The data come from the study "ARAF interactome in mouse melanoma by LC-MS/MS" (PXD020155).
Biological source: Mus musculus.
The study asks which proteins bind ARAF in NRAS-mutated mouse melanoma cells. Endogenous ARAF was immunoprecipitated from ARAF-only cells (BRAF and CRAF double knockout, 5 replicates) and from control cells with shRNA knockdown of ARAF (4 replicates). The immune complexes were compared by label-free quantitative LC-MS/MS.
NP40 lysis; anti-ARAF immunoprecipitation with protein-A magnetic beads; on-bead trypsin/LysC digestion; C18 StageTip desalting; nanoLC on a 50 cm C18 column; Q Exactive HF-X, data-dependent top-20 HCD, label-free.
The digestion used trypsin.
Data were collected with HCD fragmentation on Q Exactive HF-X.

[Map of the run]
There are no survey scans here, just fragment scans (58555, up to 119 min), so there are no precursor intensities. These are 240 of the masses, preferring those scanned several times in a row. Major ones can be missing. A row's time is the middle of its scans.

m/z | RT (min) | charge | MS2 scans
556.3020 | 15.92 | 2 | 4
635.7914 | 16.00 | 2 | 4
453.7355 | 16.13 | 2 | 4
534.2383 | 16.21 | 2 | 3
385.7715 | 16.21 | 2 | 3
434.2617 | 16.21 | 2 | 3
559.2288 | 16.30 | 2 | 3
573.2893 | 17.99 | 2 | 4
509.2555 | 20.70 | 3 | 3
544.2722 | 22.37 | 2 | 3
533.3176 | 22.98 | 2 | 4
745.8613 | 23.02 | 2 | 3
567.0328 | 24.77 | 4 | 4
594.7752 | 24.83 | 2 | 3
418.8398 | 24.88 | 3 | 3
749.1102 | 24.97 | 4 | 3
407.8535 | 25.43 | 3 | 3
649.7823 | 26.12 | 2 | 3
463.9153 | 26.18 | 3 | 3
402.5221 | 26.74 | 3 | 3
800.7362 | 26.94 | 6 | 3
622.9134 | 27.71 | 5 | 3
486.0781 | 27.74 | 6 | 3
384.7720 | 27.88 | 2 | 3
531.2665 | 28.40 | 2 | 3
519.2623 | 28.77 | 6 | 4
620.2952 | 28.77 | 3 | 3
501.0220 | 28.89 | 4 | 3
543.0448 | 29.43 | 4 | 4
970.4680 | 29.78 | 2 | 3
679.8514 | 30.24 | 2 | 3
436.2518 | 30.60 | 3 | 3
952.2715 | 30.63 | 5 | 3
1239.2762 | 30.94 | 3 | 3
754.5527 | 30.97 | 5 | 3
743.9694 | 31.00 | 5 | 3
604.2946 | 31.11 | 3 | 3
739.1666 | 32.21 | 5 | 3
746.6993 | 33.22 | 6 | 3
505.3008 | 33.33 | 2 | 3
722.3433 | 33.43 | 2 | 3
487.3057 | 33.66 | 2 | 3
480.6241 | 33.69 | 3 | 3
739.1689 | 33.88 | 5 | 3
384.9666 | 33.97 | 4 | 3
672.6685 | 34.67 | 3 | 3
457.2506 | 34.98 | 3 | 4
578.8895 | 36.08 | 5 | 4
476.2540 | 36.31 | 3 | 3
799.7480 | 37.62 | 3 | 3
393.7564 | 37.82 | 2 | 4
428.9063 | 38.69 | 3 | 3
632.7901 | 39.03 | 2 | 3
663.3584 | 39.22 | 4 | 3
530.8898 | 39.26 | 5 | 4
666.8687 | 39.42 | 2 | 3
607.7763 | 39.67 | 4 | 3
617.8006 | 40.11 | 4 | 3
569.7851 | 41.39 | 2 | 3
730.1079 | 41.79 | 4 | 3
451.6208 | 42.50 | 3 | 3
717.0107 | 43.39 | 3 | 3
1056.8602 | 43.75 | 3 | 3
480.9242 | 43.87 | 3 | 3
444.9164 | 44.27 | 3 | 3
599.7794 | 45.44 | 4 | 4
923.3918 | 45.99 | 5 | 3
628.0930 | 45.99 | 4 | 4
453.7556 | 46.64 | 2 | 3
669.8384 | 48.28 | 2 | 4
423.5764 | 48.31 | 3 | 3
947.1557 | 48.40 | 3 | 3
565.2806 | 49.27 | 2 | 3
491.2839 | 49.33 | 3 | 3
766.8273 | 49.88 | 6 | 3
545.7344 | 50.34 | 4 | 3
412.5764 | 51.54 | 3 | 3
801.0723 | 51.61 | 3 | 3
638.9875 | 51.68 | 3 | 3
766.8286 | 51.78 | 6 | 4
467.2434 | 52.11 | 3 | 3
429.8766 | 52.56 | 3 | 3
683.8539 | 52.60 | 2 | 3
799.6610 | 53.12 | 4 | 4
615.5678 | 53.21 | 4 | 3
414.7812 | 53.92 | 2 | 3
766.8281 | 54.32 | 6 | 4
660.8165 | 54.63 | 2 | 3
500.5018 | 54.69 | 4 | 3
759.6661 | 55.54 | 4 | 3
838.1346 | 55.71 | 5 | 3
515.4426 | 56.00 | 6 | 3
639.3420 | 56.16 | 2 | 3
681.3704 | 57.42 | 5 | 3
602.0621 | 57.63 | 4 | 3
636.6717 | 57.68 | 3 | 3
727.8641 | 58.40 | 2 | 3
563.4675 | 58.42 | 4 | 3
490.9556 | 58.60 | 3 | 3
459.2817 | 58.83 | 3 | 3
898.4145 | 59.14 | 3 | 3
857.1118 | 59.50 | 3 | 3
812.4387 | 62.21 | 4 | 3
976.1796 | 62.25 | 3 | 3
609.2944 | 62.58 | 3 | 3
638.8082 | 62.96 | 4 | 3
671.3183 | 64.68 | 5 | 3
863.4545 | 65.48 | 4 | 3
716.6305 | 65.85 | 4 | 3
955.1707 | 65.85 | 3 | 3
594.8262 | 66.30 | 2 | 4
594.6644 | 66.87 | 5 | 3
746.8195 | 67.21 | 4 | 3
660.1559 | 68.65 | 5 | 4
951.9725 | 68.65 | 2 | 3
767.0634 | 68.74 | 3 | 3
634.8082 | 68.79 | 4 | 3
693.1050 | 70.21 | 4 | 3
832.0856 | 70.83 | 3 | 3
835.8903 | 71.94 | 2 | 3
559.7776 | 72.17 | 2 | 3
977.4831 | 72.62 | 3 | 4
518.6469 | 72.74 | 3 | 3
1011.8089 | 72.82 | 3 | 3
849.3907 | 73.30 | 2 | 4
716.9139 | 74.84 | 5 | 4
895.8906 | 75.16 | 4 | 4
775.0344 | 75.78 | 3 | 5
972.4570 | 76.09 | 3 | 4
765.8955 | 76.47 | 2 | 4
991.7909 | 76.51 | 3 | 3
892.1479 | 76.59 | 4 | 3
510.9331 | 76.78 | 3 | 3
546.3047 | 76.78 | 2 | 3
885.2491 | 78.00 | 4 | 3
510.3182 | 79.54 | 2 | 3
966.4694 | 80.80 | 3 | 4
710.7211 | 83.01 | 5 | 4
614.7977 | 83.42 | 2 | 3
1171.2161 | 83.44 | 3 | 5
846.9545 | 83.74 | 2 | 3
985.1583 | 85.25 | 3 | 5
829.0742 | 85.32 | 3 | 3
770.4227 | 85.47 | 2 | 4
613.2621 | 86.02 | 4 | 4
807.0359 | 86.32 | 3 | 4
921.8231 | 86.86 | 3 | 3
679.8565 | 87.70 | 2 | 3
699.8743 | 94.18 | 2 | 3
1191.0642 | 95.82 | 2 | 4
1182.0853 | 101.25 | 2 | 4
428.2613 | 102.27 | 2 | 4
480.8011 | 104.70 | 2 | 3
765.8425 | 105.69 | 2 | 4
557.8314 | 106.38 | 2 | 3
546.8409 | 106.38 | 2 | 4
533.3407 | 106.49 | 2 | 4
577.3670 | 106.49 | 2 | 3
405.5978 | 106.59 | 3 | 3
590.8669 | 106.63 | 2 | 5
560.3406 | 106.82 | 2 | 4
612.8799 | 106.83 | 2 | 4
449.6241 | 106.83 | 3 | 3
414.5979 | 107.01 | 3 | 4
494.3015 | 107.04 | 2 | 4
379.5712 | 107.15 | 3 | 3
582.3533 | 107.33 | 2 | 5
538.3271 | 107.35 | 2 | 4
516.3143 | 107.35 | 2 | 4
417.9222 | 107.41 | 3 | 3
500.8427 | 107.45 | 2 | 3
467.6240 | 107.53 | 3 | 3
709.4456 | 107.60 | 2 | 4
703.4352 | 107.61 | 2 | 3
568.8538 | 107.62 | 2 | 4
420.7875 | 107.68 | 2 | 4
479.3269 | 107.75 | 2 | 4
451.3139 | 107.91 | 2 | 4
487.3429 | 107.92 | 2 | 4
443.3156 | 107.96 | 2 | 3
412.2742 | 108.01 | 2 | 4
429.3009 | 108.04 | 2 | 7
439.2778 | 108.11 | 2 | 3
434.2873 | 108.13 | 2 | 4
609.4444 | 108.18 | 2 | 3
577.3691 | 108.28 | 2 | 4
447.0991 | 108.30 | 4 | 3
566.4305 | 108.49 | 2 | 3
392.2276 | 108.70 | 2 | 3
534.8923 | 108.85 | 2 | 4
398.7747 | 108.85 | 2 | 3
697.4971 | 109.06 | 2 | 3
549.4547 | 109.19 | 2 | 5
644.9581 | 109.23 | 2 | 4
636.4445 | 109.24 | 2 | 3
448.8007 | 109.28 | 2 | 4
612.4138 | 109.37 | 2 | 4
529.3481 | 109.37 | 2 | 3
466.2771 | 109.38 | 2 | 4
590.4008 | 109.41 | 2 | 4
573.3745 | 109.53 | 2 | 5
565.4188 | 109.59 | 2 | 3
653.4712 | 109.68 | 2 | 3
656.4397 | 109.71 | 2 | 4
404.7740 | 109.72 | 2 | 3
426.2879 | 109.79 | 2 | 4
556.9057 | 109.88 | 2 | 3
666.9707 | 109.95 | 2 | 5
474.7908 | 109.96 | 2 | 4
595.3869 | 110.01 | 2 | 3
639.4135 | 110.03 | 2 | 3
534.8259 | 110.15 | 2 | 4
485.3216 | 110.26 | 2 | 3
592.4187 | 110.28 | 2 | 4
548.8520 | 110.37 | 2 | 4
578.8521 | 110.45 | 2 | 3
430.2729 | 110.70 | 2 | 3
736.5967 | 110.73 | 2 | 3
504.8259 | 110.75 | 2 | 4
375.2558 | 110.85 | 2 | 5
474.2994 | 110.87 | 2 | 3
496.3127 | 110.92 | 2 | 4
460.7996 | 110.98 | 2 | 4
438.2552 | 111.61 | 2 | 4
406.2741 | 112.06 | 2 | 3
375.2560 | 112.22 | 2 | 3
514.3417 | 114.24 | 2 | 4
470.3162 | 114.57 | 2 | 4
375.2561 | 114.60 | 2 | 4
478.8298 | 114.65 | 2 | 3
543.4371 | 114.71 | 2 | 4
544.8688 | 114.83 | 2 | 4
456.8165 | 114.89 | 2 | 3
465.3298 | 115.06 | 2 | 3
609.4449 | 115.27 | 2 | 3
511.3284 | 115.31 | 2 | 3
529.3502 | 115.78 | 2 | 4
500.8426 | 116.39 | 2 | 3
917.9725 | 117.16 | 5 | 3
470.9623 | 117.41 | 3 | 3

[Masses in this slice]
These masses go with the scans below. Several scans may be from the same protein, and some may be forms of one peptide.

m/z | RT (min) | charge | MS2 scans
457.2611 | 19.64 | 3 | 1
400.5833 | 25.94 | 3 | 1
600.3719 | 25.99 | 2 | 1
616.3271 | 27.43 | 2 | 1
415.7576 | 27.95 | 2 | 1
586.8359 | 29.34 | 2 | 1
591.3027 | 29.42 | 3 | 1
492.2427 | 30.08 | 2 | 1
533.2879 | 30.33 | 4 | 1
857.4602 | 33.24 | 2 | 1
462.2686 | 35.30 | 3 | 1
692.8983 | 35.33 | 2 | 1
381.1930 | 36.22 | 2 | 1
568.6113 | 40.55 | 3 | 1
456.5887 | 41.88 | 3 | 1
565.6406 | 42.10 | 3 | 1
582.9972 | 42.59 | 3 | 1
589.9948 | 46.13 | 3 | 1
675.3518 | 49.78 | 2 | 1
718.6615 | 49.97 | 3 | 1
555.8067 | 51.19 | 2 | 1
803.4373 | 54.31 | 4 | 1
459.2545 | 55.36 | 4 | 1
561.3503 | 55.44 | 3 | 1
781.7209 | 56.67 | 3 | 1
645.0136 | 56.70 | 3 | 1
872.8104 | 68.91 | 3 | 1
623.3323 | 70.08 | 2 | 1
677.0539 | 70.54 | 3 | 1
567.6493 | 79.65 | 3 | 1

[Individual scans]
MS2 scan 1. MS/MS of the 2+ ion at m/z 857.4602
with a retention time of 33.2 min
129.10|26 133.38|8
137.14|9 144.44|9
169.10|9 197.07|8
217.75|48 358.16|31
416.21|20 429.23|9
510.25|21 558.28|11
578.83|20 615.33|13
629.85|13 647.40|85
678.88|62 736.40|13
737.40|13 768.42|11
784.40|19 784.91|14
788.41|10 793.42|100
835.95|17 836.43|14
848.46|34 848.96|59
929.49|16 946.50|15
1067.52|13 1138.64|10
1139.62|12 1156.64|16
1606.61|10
Annotated peaks:
647.40  y5
946.50  y8
1156.64  y10
578.83  y10²⁺
678.88  y12²⁺
736.40  y13²⁺
358.16  b3
558.28  b5
768.42  b7
1067.52  b10
784.40  b14²⁺
129.10  y1-H2O
929.49  y8-NH3
1138.64  y10-H2O
1139.62  y10-NH3
848.46  parent-H2O²⁺
848.96  parent-NH3²⁺
510.25  int PIPSD
Sequence: IEDVTPIPSDSTRRK
Reliability: 90%

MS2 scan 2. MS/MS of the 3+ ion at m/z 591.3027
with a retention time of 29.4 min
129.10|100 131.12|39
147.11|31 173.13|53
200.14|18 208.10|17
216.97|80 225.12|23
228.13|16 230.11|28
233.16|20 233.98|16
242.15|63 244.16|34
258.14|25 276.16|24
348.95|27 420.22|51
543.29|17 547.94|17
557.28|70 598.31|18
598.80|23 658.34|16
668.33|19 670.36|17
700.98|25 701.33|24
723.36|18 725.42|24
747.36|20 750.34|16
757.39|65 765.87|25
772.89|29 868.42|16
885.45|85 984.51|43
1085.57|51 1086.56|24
Annotated peaks:
420.22  y4
557.28  y5
670.36  y6
757.39  y7
885.45  y8
984.51  y9
1085.57  y10
543.29  y10²⁺
765.87  y14²⁺
242.15  b2
868.42  y8-NH3
598.31  y11-H2O²⁺
598.80  y11-NH3²⁺
225.12  b2-NH3
668.33  b12-NH3²⁺
200.14  int VQ-CO
228.13  int VQ
230.11  int TQ
Sequence: LQESTQTVQSLHGSTR
Reliability: 99%

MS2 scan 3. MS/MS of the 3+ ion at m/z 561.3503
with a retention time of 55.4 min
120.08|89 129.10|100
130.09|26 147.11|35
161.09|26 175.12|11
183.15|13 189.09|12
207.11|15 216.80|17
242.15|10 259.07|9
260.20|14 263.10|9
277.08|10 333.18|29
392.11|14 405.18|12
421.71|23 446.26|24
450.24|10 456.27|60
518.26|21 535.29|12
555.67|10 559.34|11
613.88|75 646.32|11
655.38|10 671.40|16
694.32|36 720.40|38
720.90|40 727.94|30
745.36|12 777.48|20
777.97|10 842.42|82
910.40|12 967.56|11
Annotated peaks:
147.11  y1
260.20  y2
613.88  y11²⁺
671.40  y12²⁺
727.94  y13²⁺
655.38  b12²⁺
129.10  y1-H2O
130.09  y1-NH3
555.67  parent-NH3³⁺
Sequence: KVIDPVAPRYVALLK
Reliability: 99%

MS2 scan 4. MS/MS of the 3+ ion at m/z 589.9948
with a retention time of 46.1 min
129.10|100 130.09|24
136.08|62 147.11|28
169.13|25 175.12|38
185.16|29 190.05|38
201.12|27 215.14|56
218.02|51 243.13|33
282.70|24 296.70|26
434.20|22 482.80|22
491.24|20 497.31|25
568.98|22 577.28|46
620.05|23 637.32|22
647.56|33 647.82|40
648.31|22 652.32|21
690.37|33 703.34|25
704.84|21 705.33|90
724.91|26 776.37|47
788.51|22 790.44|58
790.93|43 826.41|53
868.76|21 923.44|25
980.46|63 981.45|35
Annotated peaks:
175.12  y1
577.28  y5
648.31  y6
705.33  y7
776.37  y8
923.44  y9
980.46  y10
637.32  y13²⁺
296.70  b5²⁺
788.51  b7
Sequence: RKPLPPVGFAGAMAEAR
Reliability: 98%

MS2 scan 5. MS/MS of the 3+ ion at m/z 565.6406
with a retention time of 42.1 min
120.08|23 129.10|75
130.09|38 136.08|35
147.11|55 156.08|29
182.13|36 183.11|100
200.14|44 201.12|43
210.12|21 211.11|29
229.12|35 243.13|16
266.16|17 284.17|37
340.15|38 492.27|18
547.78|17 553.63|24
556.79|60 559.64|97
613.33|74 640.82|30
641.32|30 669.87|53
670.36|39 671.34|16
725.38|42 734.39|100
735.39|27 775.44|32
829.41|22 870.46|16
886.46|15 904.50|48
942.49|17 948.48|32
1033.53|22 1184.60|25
Annotated peaks:
147.11  y1
284.17  y2
613.33  y10²⁺
669.87  y11²⁺
734.39  y12²⁺
492.27  b8²⁺
556.79  b9²⁺
129.10  y1-H2O
130.09  y1-NH3
266.16  y2-H2O
725.38  y12-H2O²⁺
210.12  b2-H2O
211.11  b2-NH3
340.15  b3-NH3
547.78  b9-H2O²⁺
640.82  b11-H2O²⁺
641.32  b11-NH3²⁺
200.14  a2
559.64  parent-H2O³⁺
183.11  int SL-H2O
201.12  int SL
229.12  int VE
243.13  int EL
Sequence: QVELIERDEVSLHK
Reliability: 99%

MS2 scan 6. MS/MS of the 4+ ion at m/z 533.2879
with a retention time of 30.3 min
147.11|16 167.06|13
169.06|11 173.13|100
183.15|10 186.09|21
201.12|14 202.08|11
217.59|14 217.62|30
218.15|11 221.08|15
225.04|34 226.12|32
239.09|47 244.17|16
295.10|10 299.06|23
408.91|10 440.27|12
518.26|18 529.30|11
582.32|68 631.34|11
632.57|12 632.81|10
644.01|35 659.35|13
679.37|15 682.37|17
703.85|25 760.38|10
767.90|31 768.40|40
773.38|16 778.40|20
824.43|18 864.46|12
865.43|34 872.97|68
Annotated peaks:
147.11  y1
244.17  y2
529.30  y4
703.85  y11²⁺
767.90  y12²⁺
824.43  y13²⁺
872.97  y14²⁺
582.32  y14³⁺
644.01  y16³⁺
201.12  b2
864.46  y14-NH3²⁺
173.13  a2
186.09  int GQ
226.12  int QP
768.40  y12²⁺ isotope
Sequence: SLGQPIKTRFQESEERPK
Reliability: 90%

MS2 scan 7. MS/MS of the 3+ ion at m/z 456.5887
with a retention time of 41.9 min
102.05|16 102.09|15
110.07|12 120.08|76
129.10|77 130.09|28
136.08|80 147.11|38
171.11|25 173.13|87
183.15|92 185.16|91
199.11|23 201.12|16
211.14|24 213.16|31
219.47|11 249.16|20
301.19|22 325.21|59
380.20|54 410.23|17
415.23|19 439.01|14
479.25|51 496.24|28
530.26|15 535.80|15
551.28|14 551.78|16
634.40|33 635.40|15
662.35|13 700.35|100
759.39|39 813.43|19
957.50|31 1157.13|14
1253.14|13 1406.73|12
Annotated peaks:
662.35  y5
759.39  y6
380.20  y6²⁺
957.50  y8
479.25  y8²⁺
535.80  y9²⁺
201.12  b2
173.13  a2
102.05  E immonium
Sequence: SLPLPTPEEKTR
Reliability: 90%

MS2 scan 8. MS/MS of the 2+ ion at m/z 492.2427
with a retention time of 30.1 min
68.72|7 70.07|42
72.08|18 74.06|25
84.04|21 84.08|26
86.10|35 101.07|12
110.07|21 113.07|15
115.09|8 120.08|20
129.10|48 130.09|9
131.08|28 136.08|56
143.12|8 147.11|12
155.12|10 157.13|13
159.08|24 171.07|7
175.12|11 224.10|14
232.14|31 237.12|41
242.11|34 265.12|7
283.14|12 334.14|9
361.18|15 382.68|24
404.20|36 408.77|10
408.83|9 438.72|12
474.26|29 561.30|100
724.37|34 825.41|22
Annotated peaks:
175.12  y1
232.14  y2
361.18  y3
474.26  y4
561.30  y5
724.37  y6
825.41  y7
159.08  b2
404.20  y7-H2O²⁺
242.11  b3-H2O
131.08  a2
237.12  int TY-CO
265.12  int TY
74.06  T immonium
84.04  E-H2O immonium
86.10  L/I immonium
136.08  Y immonium
Sequence: ASTYSLEGR
Reliability: 99%

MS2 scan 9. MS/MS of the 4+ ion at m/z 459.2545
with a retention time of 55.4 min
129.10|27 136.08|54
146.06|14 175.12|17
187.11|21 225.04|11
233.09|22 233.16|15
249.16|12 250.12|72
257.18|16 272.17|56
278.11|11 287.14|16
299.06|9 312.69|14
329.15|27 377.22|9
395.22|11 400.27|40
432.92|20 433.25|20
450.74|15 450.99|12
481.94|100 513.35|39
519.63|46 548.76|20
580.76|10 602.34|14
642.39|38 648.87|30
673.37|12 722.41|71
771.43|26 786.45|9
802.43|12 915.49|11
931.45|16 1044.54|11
Annotated peaks:
175.12  y1
272.17  y2
400.27  y3
513.35  y4
257.18  y4²⁺
642.39  y5
771.43  y6
395.22  y10³⁺
648.87  y11²⁺
432.92  y11³⁺
722.41  y12²⁺
481.94  y12³⁺
519.63  y13³⁺
278.11  b2
312.69  y5-H2O²⁺
377.22  y6-H2O²⁺
250.12  a2
136.08  Y immonium
433.25  y11³⁺ isotope
Sequence: NYIFLRNAAEELKPR
Reliability: 99%

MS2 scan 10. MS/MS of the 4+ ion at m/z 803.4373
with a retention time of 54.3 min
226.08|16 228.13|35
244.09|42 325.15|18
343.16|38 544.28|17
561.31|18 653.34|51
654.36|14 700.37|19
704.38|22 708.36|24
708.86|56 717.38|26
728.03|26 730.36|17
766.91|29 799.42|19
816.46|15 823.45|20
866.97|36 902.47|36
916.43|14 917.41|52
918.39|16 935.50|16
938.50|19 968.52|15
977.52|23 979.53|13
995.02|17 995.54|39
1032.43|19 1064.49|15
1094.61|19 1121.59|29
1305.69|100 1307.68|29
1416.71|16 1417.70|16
Annotated peaks:
717.38  y7
816.46  y8
1121.59  y11
561.31  y11²⁺
1305.69  y13
653.34  y13²⁺
766.91  y15²⁺
823.45  y16²⁺
866.97  y17²⁺
902.47  y18²⁺
995.02  y20²⁺
244.09  b2
343.16  b3
799.42  b7
995.54  b9
1094.61  b10
704.38  b13²⁺
700.37  y7-NH3
935.50  y9-H2O
1416.71  y14-NH3
708.36  y14-H2O²⁺
708.86  y14-NH3²⁺
226.08  b2-H2O
325.15  b3-H2O
977.52  b9-H2O
228.13  int VQ
Sequence: ENVVQKTPVVQNAASIVQPSPAHVGQQGLSK
Reliability: 90%

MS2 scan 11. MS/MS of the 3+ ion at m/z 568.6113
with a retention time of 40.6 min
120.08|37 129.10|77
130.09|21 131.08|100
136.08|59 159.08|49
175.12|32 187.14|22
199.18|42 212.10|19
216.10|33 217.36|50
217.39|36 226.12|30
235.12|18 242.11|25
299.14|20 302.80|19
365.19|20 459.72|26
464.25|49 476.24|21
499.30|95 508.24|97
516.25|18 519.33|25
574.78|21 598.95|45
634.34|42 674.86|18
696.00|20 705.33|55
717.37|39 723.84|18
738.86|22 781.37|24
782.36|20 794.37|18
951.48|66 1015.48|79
Annotated peaks:
175.12  y1
634.34  y5
781.37  y6
459.72  y7²⁺
1015.48  y8
508.24  y8²⁺
159.08  b2
717.37  y6-CH4SO
951.48  y8-CH4SO
476.24  y8-CH4SO²⁺
242.11  b3-H2O
131.08  a2
Sequence: SATNTTLPHM[Oxidation]LMSQR
Reliability: 80%
Alternatives: SATNTTLPHMLM[Oxidation]SQR (5%)
Positional isomers that this scan does not fully resolve.

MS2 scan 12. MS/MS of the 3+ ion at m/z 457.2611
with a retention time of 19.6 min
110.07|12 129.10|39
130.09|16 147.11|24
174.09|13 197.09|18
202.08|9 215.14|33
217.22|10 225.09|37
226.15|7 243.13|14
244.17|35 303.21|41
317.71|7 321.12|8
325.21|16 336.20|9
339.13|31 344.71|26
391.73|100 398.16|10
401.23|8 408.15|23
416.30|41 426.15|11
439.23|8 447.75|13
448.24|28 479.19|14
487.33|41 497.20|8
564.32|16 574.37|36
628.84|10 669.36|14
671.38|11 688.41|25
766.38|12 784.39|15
Annotated peaks:
147.11  y1
244.17  y2
669.36  y6
564.32  y10²⁺
628.84  y11²⁺
243.13  b2
129.10  y1-H2O
130.09  y1-NH3
226.15  y2-H2O
215.14  a2
Sequence: LETTKKPDNVPK
Reliability: 90%

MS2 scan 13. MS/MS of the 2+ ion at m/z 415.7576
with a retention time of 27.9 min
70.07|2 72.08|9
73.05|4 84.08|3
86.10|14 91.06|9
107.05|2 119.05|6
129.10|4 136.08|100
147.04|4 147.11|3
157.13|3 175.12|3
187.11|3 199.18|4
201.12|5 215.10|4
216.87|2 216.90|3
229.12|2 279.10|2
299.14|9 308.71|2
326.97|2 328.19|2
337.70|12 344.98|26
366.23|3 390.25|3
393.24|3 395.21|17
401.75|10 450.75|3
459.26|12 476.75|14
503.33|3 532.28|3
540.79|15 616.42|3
Annotated peaks:
147.11  y1
390.25  y3
503.33  y4
616.42  y5
308.71  y5²⁺
366.23  y6²⁺
215.10  b2
328.19  b3
129.10  y1-H2O
187.11  a2
72.08  V immonium
84.08  K-NH3 immonium
86.10  L/I immonium
Sequence: VDLLSRK
Reliability: 98%

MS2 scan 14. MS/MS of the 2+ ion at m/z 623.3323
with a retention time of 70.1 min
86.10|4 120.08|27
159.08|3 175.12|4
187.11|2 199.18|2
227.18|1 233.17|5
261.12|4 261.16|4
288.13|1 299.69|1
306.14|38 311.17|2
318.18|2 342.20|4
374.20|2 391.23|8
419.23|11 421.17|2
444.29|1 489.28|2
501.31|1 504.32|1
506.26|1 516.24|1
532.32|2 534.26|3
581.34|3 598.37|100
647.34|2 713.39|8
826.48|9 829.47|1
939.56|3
Annotated peaks:
175.12  y1
829.47  y7
187.11  a2
86.10  L/I immonium
Sequence: DVTTNAVLAWR
Reliability: 60%

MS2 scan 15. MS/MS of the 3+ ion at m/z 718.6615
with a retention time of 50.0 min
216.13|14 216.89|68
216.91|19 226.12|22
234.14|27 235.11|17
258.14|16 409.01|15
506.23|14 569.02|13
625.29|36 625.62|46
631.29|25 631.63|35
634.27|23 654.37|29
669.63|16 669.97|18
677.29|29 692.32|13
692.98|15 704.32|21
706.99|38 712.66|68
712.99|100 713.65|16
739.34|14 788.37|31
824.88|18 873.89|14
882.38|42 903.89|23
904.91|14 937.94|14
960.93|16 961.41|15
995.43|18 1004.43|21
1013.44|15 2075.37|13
Annotated peaks:
234.14  y2
692.32  y6
634.27  y11²⁺
739.34  y13²⁺
824.88  y15²⁺
882.38  y16²⁺
631.29  y17³⁺
506.23  b4
677.29  b6
903.89  b16²⁺
960.93  b17²⁺
1004.43  b18²⁺
216.13  y2-H2O
873.89  y16-NH3²⁺
937.94  y17-NH3²⁺
995.43  b18-H2O²⁺
235.11  a2
712.66  parent-H2O³⁺
712.99  parent-NH3³⁺
631.63  y17³⁺ isotope
Sequence: FDKDGNPLPPLETNTENSK plus a calcium ion in place of two protons (+37.947 Da), site not determined
Reliability: 40%

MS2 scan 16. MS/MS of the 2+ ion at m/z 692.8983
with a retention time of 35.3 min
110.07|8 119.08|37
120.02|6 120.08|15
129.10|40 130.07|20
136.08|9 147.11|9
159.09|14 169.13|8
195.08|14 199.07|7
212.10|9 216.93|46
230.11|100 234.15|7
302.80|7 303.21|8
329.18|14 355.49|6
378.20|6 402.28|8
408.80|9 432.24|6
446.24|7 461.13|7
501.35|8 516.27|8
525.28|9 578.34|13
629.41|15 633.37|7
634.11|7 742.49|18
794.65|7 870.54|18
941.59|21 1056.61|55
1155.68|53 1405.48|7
Annotated peaks:
147.11  y1
303.21  y2
402.28  y3
501.35  y4
629.41  y5
742.49  y6
870.54  y7
941.59  y8
1056.61  y9
1155.68  y10
578.34  y10²⁺
230.11  b2
329.18  b3
129.10  y1-H2O
633.37  y11-H2O²⁺
212.10  b2-H2O
Sequence: TQVDAQLQVVRK
Reliability: 99%

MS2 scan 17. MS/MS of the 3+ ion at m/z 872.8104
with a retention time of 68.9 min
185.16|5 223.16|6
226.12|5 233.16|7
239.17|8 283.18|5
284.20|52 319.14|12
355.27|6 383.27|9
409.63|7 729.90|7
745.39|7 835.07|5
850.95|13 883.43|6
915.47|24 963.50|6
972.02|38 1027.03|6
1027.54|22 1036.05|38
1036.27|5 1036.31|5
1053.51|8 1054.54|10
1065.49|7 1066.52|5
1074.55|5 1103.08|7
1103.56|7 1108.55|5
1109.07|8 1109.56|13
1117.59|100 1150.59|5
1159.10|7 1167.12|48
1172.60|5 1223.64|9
Annotated peaks:
729.90  y12²⁺
850.95  y14²⁺
915.47  y15²⁺
972.02  y16²⁺
1036.05  y17²⁺
1117.59  y18²⁺
1167.12  y19²⁺
1223.64  y20²⁺
284.20  b3
383.27  b4
963.50  y16-NH3²⁺
1027.03  y17-H2O²⁺
1027.54  y17-NH3²⁺
1109.07  y18-NH3²⁺
355.27  a4
226.12  int QP
Sequence: GLIVYQLENQPSEFRRIESPLK
Reliability: 90%

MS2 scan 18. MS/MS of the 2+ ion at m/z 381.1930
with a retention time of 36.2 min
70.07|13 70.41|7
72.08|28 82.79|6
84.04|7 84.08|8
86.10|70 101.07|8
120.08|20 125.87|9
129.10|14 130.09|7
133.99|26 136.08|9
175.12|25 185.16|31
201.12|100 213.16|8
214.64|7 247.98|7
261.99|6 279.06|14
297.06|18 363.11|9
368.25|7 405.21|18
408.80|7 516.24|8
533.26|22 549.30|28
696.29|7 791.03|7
Annotated peaks: none
Sequence: unknown

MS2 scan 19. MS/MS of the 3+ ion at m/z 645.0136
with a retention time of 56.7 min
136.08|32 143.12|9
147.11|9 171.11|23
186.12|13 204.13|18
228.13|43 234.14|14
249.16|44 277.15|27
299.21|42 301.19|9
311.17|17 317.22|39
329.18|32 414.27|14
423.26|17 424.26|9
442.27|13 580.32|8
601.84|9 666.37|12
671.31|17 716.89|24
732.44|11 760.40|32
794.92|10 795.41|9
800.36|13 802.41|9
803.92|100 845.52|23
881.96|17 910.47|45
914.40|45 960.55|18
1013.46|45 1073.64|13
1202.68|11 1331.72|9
Annotated peaks:
147.11  y1
234.14  y2
732.44  y6
845.52  y7
423.26  y7²⁺
960.55  y8
1073.64  y9
1202.68  y10
601.84  y10²⁺
1331.72  y11
666.37  y11²⁺
716.89  y12²⁺
760.40  y13²⁺
803.92  y14²⁺
881.96  y16²⁺
910.47  y17²⁺
171.11  b2
228.13  b3
794.92  y14-H2O²⁺
795.41  y14-NH3²⁺
143.12  a2
311.17  int LQS-H2O
329.18  int LQS
Sequence: LGGVSSTEELDIRTLQSK
Reliability: 99%

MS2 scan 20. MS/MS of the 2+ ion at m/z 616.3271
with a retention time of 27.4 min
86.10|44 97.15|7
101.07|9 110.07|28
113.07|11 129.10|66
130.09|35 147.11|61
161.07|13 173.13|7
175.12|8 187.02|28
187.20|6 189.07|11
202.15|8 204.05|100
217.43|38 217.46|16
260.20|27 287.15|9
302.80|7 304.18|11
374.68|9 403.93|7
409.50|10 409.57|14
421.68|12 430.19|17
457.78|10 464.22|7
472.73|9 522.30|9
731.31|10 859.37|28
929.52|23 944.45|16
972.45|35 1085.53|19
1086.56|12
Annotated peaks:
147.11  y1
260.20  y2
457.78  y7²⁺
522.30  y8²⁺
189.07  b2
731.31  b6
859.37  b7
430.19  b7²⁺
972.45  b8
1085.53  b9
129.10  y1-H2O
130.09  y1-NH3
421.68  b7-NH3²⁺
161.07  a2
86.10  L/I immonium
101.07  Q immonium
Sequence: GMEERQQLIK
Reliability: 99%

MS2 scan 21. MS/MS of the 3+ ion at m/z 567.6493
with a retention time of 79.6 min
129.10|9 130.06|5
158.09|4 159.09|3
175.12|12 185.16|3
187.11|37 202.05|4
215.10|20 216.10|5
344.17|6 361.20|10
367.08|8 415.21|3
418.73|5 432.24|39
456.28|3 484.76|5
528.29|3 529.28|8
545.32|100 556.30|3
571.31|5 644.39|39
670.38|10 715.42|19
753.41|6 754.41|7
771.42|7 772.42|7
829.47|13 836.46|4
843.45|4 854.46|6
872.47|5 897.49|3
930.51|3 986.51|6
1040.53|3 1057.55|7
Annotated peaks:
175.12  y1
361.20  y2
432.24  y3
545.32  y4
644.39  y5
715.42  y6
829.47  y7
930.51  y8
215.10  b2
456.28  b4
571.31  b5
670.38  b6
771.42  b7
872.47  b8
986.51  b9
1057.55  b10
529.28  b10²⁺
158.09  y1-NH3
344.17  y2-NH3
415.21  y3-NH3
528.29  y4-NH3
753.41  b7-H2O
854.46  b8-H2O
484.76  b9-H2O²⁺
1040.53  b10-NH3
187.11  a2
216.10  int TN
159.09  W immonium
Sequence: DVLKDVTTNAVLAWR
Reliability: 99%

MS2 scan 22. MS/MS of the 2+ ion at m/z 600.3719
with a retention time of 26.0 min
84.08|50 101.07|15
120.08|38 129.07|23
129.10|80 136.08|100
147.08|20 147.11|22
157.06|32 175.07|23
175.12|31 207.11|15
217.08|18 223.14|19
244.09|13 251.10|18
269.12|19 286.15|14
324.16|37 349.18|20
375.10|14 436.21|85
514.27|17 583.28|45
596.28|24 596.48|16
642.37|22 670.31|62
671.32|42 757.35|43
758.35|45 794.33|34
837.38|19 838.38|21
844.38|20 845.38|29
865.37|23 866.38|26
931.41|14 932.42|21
Annotated peaks:
147.11  y1
129.10  y1-H2O
84.08  K-NH3 immonium
101.07  Q immonium
Sequence: KEAEIIKQLK
Reliability: 55%
Alternatives: KIQEILTQVK (5%)
The evidence is split between these peptides.
Probable second peptide in the scan: DYRQSSGASSSSFSSSR [z=3] - y1 175.12, y3 349.18, y4 436.21, y5 583.28, y6 670.31, y7 757.35, y8 844.38, y9 931.41

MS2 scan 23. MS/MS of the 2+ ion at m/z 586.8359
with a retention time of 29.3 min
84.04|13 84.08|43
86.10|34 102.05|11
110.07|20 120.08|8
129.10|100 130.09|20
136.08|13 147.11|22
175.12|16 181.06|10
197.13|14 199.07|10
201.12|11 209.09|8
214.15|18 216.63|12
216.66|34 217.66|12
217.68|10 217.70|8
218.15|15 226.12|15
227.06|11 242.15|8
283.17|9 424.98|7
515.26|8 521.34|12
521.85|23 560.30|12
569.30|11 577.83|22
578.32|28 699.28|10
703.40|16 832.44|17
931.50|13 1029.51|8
Annotated peaks:
147.11  y1
703.40  y6
832.44  y7
931.50  y8
242.15  b2
129.10  y1-H2O
130.09  y1-NH3
214.15  a2
577.83  parent-H2O²⁺
578.32  parent-NH3²⁺
84.04  E-H2O immonium
84.08  K-NH3 immonium
86.10  L/I immonium
102.05  E immonium
Sequence: QLVEASERLK
Reliability: 85%

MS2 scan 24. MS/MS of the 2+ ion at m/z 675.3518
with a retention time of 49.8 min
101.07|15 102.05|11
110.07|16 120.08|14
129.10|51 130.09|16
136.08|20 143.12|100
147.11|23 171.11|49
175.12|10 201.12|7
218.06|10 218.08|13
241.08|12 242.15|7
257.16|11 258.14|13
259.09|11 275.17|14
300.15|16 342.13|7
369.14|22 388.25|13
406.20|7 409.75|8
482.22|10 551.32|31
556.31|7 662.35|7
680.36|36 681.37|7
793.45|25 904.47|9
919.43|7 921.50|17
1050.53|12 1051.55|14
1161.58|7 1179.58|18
Annotated peaks:
147.11  y1
275.17  y2
388.25  y3
551.32  y4
680.36  y5
793.45  y6
921.50  y7
1050.53  y8
1179.58  y9
171.11  b2
300.15  b3
129.10  y1-H2O
130.09  y1-NH3
257.16  y2-H2O
258.14  y2-NH3
662.35  y5-H2O
904.47  y7-NH3
1161.58  y9-H2O
143.12  a2
241.08  int EE-H2O
242.15  int QI
259.09  int EE
406.20  int IEY
101.07  Q immonium
102.05  E immonium
136.08  Y immonium
Sequence: AVEEQIEYLQK
Reliability: 99%

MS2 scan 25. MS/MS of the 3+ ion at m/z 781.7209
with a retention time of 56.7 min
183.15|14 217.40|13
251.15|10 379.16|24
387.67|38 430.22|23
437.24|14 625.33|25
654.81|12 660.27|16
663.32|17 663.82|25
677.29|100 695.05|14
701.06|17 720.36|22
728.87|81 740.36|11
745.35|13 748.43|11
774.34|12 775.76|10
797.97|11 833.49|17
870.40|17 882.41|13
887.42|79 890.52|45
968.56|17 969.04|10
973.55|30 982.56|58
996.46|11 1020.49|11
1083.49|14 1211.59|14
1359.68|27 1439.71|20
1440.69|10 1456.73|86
Annotated peaks:
1359.68  y12
1456.73  y13
728.87  y13²⁺
677.29  b6
774.34  b7
387.67  b7²⁺
887.42  b8
1439.71  y13-NH3
720.36  y13-NH3²⁺
379.16  b7-NH3²⁺
870.40  b8-NH3
437.24  int PPLE
Sequence: FDKDGNPLPPLETNTENSKNL
Reliability: 90%

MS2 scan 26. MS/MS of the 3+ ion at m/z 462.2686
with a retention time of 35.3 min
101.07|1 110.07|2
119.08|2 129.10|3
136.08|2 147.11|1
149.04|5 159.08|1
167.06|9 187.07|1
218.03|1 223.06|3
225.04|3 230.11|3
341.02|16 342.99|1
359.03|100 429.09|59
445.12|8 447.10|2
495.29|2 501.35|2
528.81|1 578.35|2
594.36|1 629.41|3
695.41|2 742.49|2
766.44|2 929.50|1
Same neutral mass as scan 16, at another charge and at about the same time. Shared peaks include scan 16's b2, y1, y4, y5, y6 and y10²⁺.
Annotated peaks:
147.11  y1
501.35  y4
629.41  y5
742.49  y6
528.81  y9²⁺
578.35  y10²⁺
230.11  b2
129.10  y1-H2O
101.07  Q immonium
Sequence: TQVDAQLQVVRK
Reliability: 90%

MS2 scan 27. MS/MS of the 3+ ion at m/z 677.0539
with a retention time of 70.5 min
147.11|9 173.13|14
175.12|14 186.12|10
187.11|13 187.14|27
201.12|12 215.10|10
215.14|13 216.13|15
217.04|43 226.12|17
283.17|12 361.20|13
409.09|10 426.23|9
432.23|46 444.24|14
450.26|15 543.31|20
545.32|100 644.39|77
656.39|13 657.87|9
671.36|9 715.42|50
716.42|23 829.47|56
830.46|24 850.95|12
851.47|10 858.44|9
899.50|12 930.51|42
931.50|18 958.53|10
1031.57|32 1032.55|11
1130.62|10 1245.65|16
Against scan 21, this peptide measures about 328.21 Da heavier. Shared peaks include scan 21's y1, y2, y3, y4, y5, y6, y7 and y8. Shifted by that mass: scan 21's b2 to 543.31 (b5 here), b5 to 899.50 (b8 here).
Annotated peaks:
175.12  y1
361.20  y2
432.23  y3
545.32  y4
644.39  y5
715.42  y6
829.47  y7
930.51  y8
1031.57  y9
1130.62  y10
1245.65  y11
850.95  y15²⁺
958.53  y17²⁺
201.12  b2
444.24  b4
543.31  b5
656.39  b6
899.50  b8
450.26  b8²⁺
657.87  b12²⁺
426.23  b4-H2O
173.13  a2
187.11  int DV-CO
215.10  int DV
216.13  int SK
Sequence: LSKDVLKDVTTNAVLAWR
Reliability: 99%

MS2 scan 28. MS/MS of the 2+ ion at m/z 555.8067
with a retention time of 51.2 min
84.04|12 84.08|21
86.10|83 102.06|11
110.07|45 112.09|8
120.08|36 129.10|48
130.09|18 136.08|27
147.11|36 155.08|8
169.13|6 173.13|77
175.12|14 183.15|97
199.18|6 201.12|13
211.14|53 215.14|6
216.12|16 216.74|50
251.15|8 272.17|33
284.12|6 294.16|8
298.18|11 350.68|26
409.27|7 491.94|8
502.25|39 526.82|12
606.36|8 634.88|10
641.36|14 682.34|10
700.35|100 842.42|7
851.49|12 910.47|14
Compared with scan 7, the neutral mass is about 257.15 Da lighter. Shared peaks include scan 7's b2. Moved by the same mass, divided by the ion's charge: that scan's y6 to 502.25 (y4 here), y8 to 700.35 (y6 here), y8²⁺ to 350.68 (y6²⁺ here).
Annotated peaks:
147.11  y1
502.25  y4
700.35  y6
350.68  y6²⁺
201.12  b2
298.18  b3
129.10  y1-H2O
130.09  y1-NH3
682.34  y6-H2O
173.13  a2
183.15  int LP-CO
211.14  int LP
84.04  E-H2O immonium
84.08  K-NH3 immonium
86.10  L/I immonium
102.06  E immonium
Sequence: SLPLPTPEEK
Reliability: 98%

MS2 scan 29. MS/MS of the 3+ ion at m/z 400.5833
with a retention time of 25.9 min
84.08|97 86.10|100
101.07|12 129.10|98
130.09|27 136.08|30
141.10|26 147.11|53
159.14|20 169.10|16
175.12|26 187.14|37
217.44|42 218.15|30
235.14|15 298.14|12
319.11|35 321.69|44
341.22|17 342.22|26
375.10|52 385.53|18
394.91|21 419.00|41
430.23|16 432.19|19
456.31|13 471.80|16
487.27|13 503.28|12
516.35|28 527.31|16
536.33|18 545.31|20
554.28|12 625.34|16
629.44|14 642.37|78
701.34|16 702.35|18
Annotated peaks:
147.11  y1
516.35  y4
629.44  y5
471.80  y8²⁺
536.33  y9²⁺
129.10  y1-H2O
130.09  y1-NH3
554.28  b5-NH3
394.91  parent-NH3³⁺
84.08  K-NH3 immonium
86.10  L/I immonium
101.07  Q immonium
Sequence: KEAEIIKQLK
Reliability: 99%

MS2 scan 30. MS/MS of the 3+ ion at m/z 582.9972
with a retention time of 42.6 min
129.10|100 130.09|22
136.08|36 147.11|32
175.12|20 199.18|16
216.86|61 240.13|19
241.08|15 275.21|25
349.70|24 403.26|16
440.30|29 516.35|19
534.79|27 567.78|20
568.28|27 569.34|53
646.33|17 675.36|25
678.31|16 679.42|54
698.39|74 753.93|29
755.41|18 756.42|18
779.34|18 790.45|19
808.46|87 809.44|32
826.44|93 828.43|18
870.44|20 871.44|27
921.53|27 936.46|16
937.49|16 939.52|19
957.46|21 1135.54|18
Annotated peaks:
147.11  y1
275.21  y2
403.26  y3
516.35  y4
679.42  y5
808.46  y6
921.53  y7
440.30  b4
569.34  b5
698.39  b6
349.70  b6²⁺
826.44  b7
939.52  b8
534.79  b9²⁺
129.10  y1-H2O
130.09  y1-NH3
790.45  y6-H2O
136.08  Y immonium
Sequence: IRAVEEQIEYLQKK
Reliability: 99%

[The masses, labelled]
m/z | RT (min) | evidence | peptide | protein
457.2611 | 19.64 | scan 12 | LETTKKPDNVPK | Rnf20
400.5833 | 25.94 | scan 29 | KEAEIIKQLK | Rnf20
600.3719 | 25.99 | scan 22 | KEAEIIKQLK (uncertain) | Rnf20, if the peptide is right
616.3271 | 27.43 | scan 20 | GMEERQQLIK | Gatad2b
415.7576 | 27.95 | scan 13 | VDLLSRK | Rnf20 (or a close relative)
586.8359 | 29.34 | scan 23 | QLVEASERLK | Cdc42bpb
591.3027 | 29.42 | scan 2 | LQESTQTVQSLHGSTR | Cdc42bpb
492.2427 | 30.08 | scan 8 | ASTYSLEGR | Nhsl1
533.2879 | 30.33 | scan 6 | SLGQPIKTRFQESEERPK | Hspa4
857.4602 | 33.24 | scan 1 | IEDVTPIPSDSTRRK | Rps14
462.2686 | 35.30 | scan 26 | TQVDAQLQVVRK | Rnf20
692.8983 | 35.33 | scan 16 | TQVDAQLQVVRK | Rnf20
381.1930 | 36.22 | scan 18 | no label | -
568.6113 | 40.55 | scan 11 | SATNTTLPHM[Oxidation]LMSQR (site uncertain) | Gatad2b
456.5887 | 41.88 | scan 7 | SLPLPTPEEKTR | Nhsl1
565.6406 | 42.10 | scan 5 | QVELIERDEVSLHK | Rnf20
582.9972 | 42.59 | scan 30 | IRAVEEQIEYLQKK | Rnf20
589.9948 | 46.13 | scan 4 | RKPLPPVGFAGAMAEAR | BC005685 protein (Q99J11)
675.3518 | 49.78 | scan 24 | AVEEQIEYLQK | Rnf20
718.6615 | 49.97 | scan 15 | FDKDGNPLPPLETNTENSK + a calcium ion in place of two protons (+37.947 Da) (site open) (only a guess) | BC005685 protein (Q99J11), if the peptide is right
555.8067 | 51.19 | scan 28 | SLPLPTPEEK | Nhsl1
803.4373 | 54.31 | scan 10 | ENVVQKTPVVQNAASIVQPSPAHVGQQGLSK | Gatad2b
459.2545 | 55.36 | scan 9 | NYIFLRNAAEELKPR | Rae1
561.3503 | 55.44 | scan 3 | KVIDPVAPRYVALLK | Eprs1
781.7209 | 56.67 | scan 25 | FDKDGNPLPPLETNTENSKNL | BC005685 protein (Q99J11)
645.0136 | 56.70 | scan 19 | LGGVSSTEELDIRTLQSK | Rnf20
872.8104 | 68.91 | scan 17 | GLIVYQLENQPSEFRRIESPLK | Rae1
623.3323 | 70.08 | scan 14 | DVTTNAVLAWR (uncertain) | BC005685 protein (Q99J11), if the peptide is right
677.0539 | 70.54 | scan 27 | LSKDVLKDVTTNAVLAWR | BC005685 protein (Q99J11)
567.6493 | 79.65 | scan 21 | DVLKDVTTNAVLAWR | BC005685 protein (Q99J11)

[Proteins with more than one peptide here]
- Scans 2 and 23: 2 peptides of Serine/threonine-protein kinase MRCK beta (Cdc42bpb, Q7TT50). These scans cover residues 461-476 and 548-557 of its 1713 residues.
- Scans 4, 21, 25 and 27: 4 peptides of BC005685 protein (BC005685, Q99J11). These scans cover residues 57-73, 199-216 and 384-404 of its 404 residues. Scans 14 and 15 may belong here too.
- Scans 5, 12, 13, 16, 19, 24, 26, 29 and 30: 8 peptides of E3 ubiquitin-protein ligase BRE1A (Rnf20, Q5DTM8). These scans cover residues 37-54, 199-205, 419-432, 619-628, 702-715, 791-802 and 891-902 of its 973 residues. 1 of the peptides could also come from a close relative. Scan 22 may belong here too.
- Scans 7, 8 and 28: 3 peptides of NHS-like protein 1 (Nhsl1, Q8CAF4). These scans cover residues 197-208 and 336-344 of its 1587 residues.
- Scans 9 and 17: 2 peptides of mRNA export factor (Rae1, Q8C570). These scans cover residues 191-212 and 351-365 of its 368 residues.
- Scans 10, 11 and 20: 3 peptides of Transcriptional repressor p66-beta (Gatad2b, Q8VHR5). These scans cover residues 159-168, 195-225 and 251-265 of its 594 residues.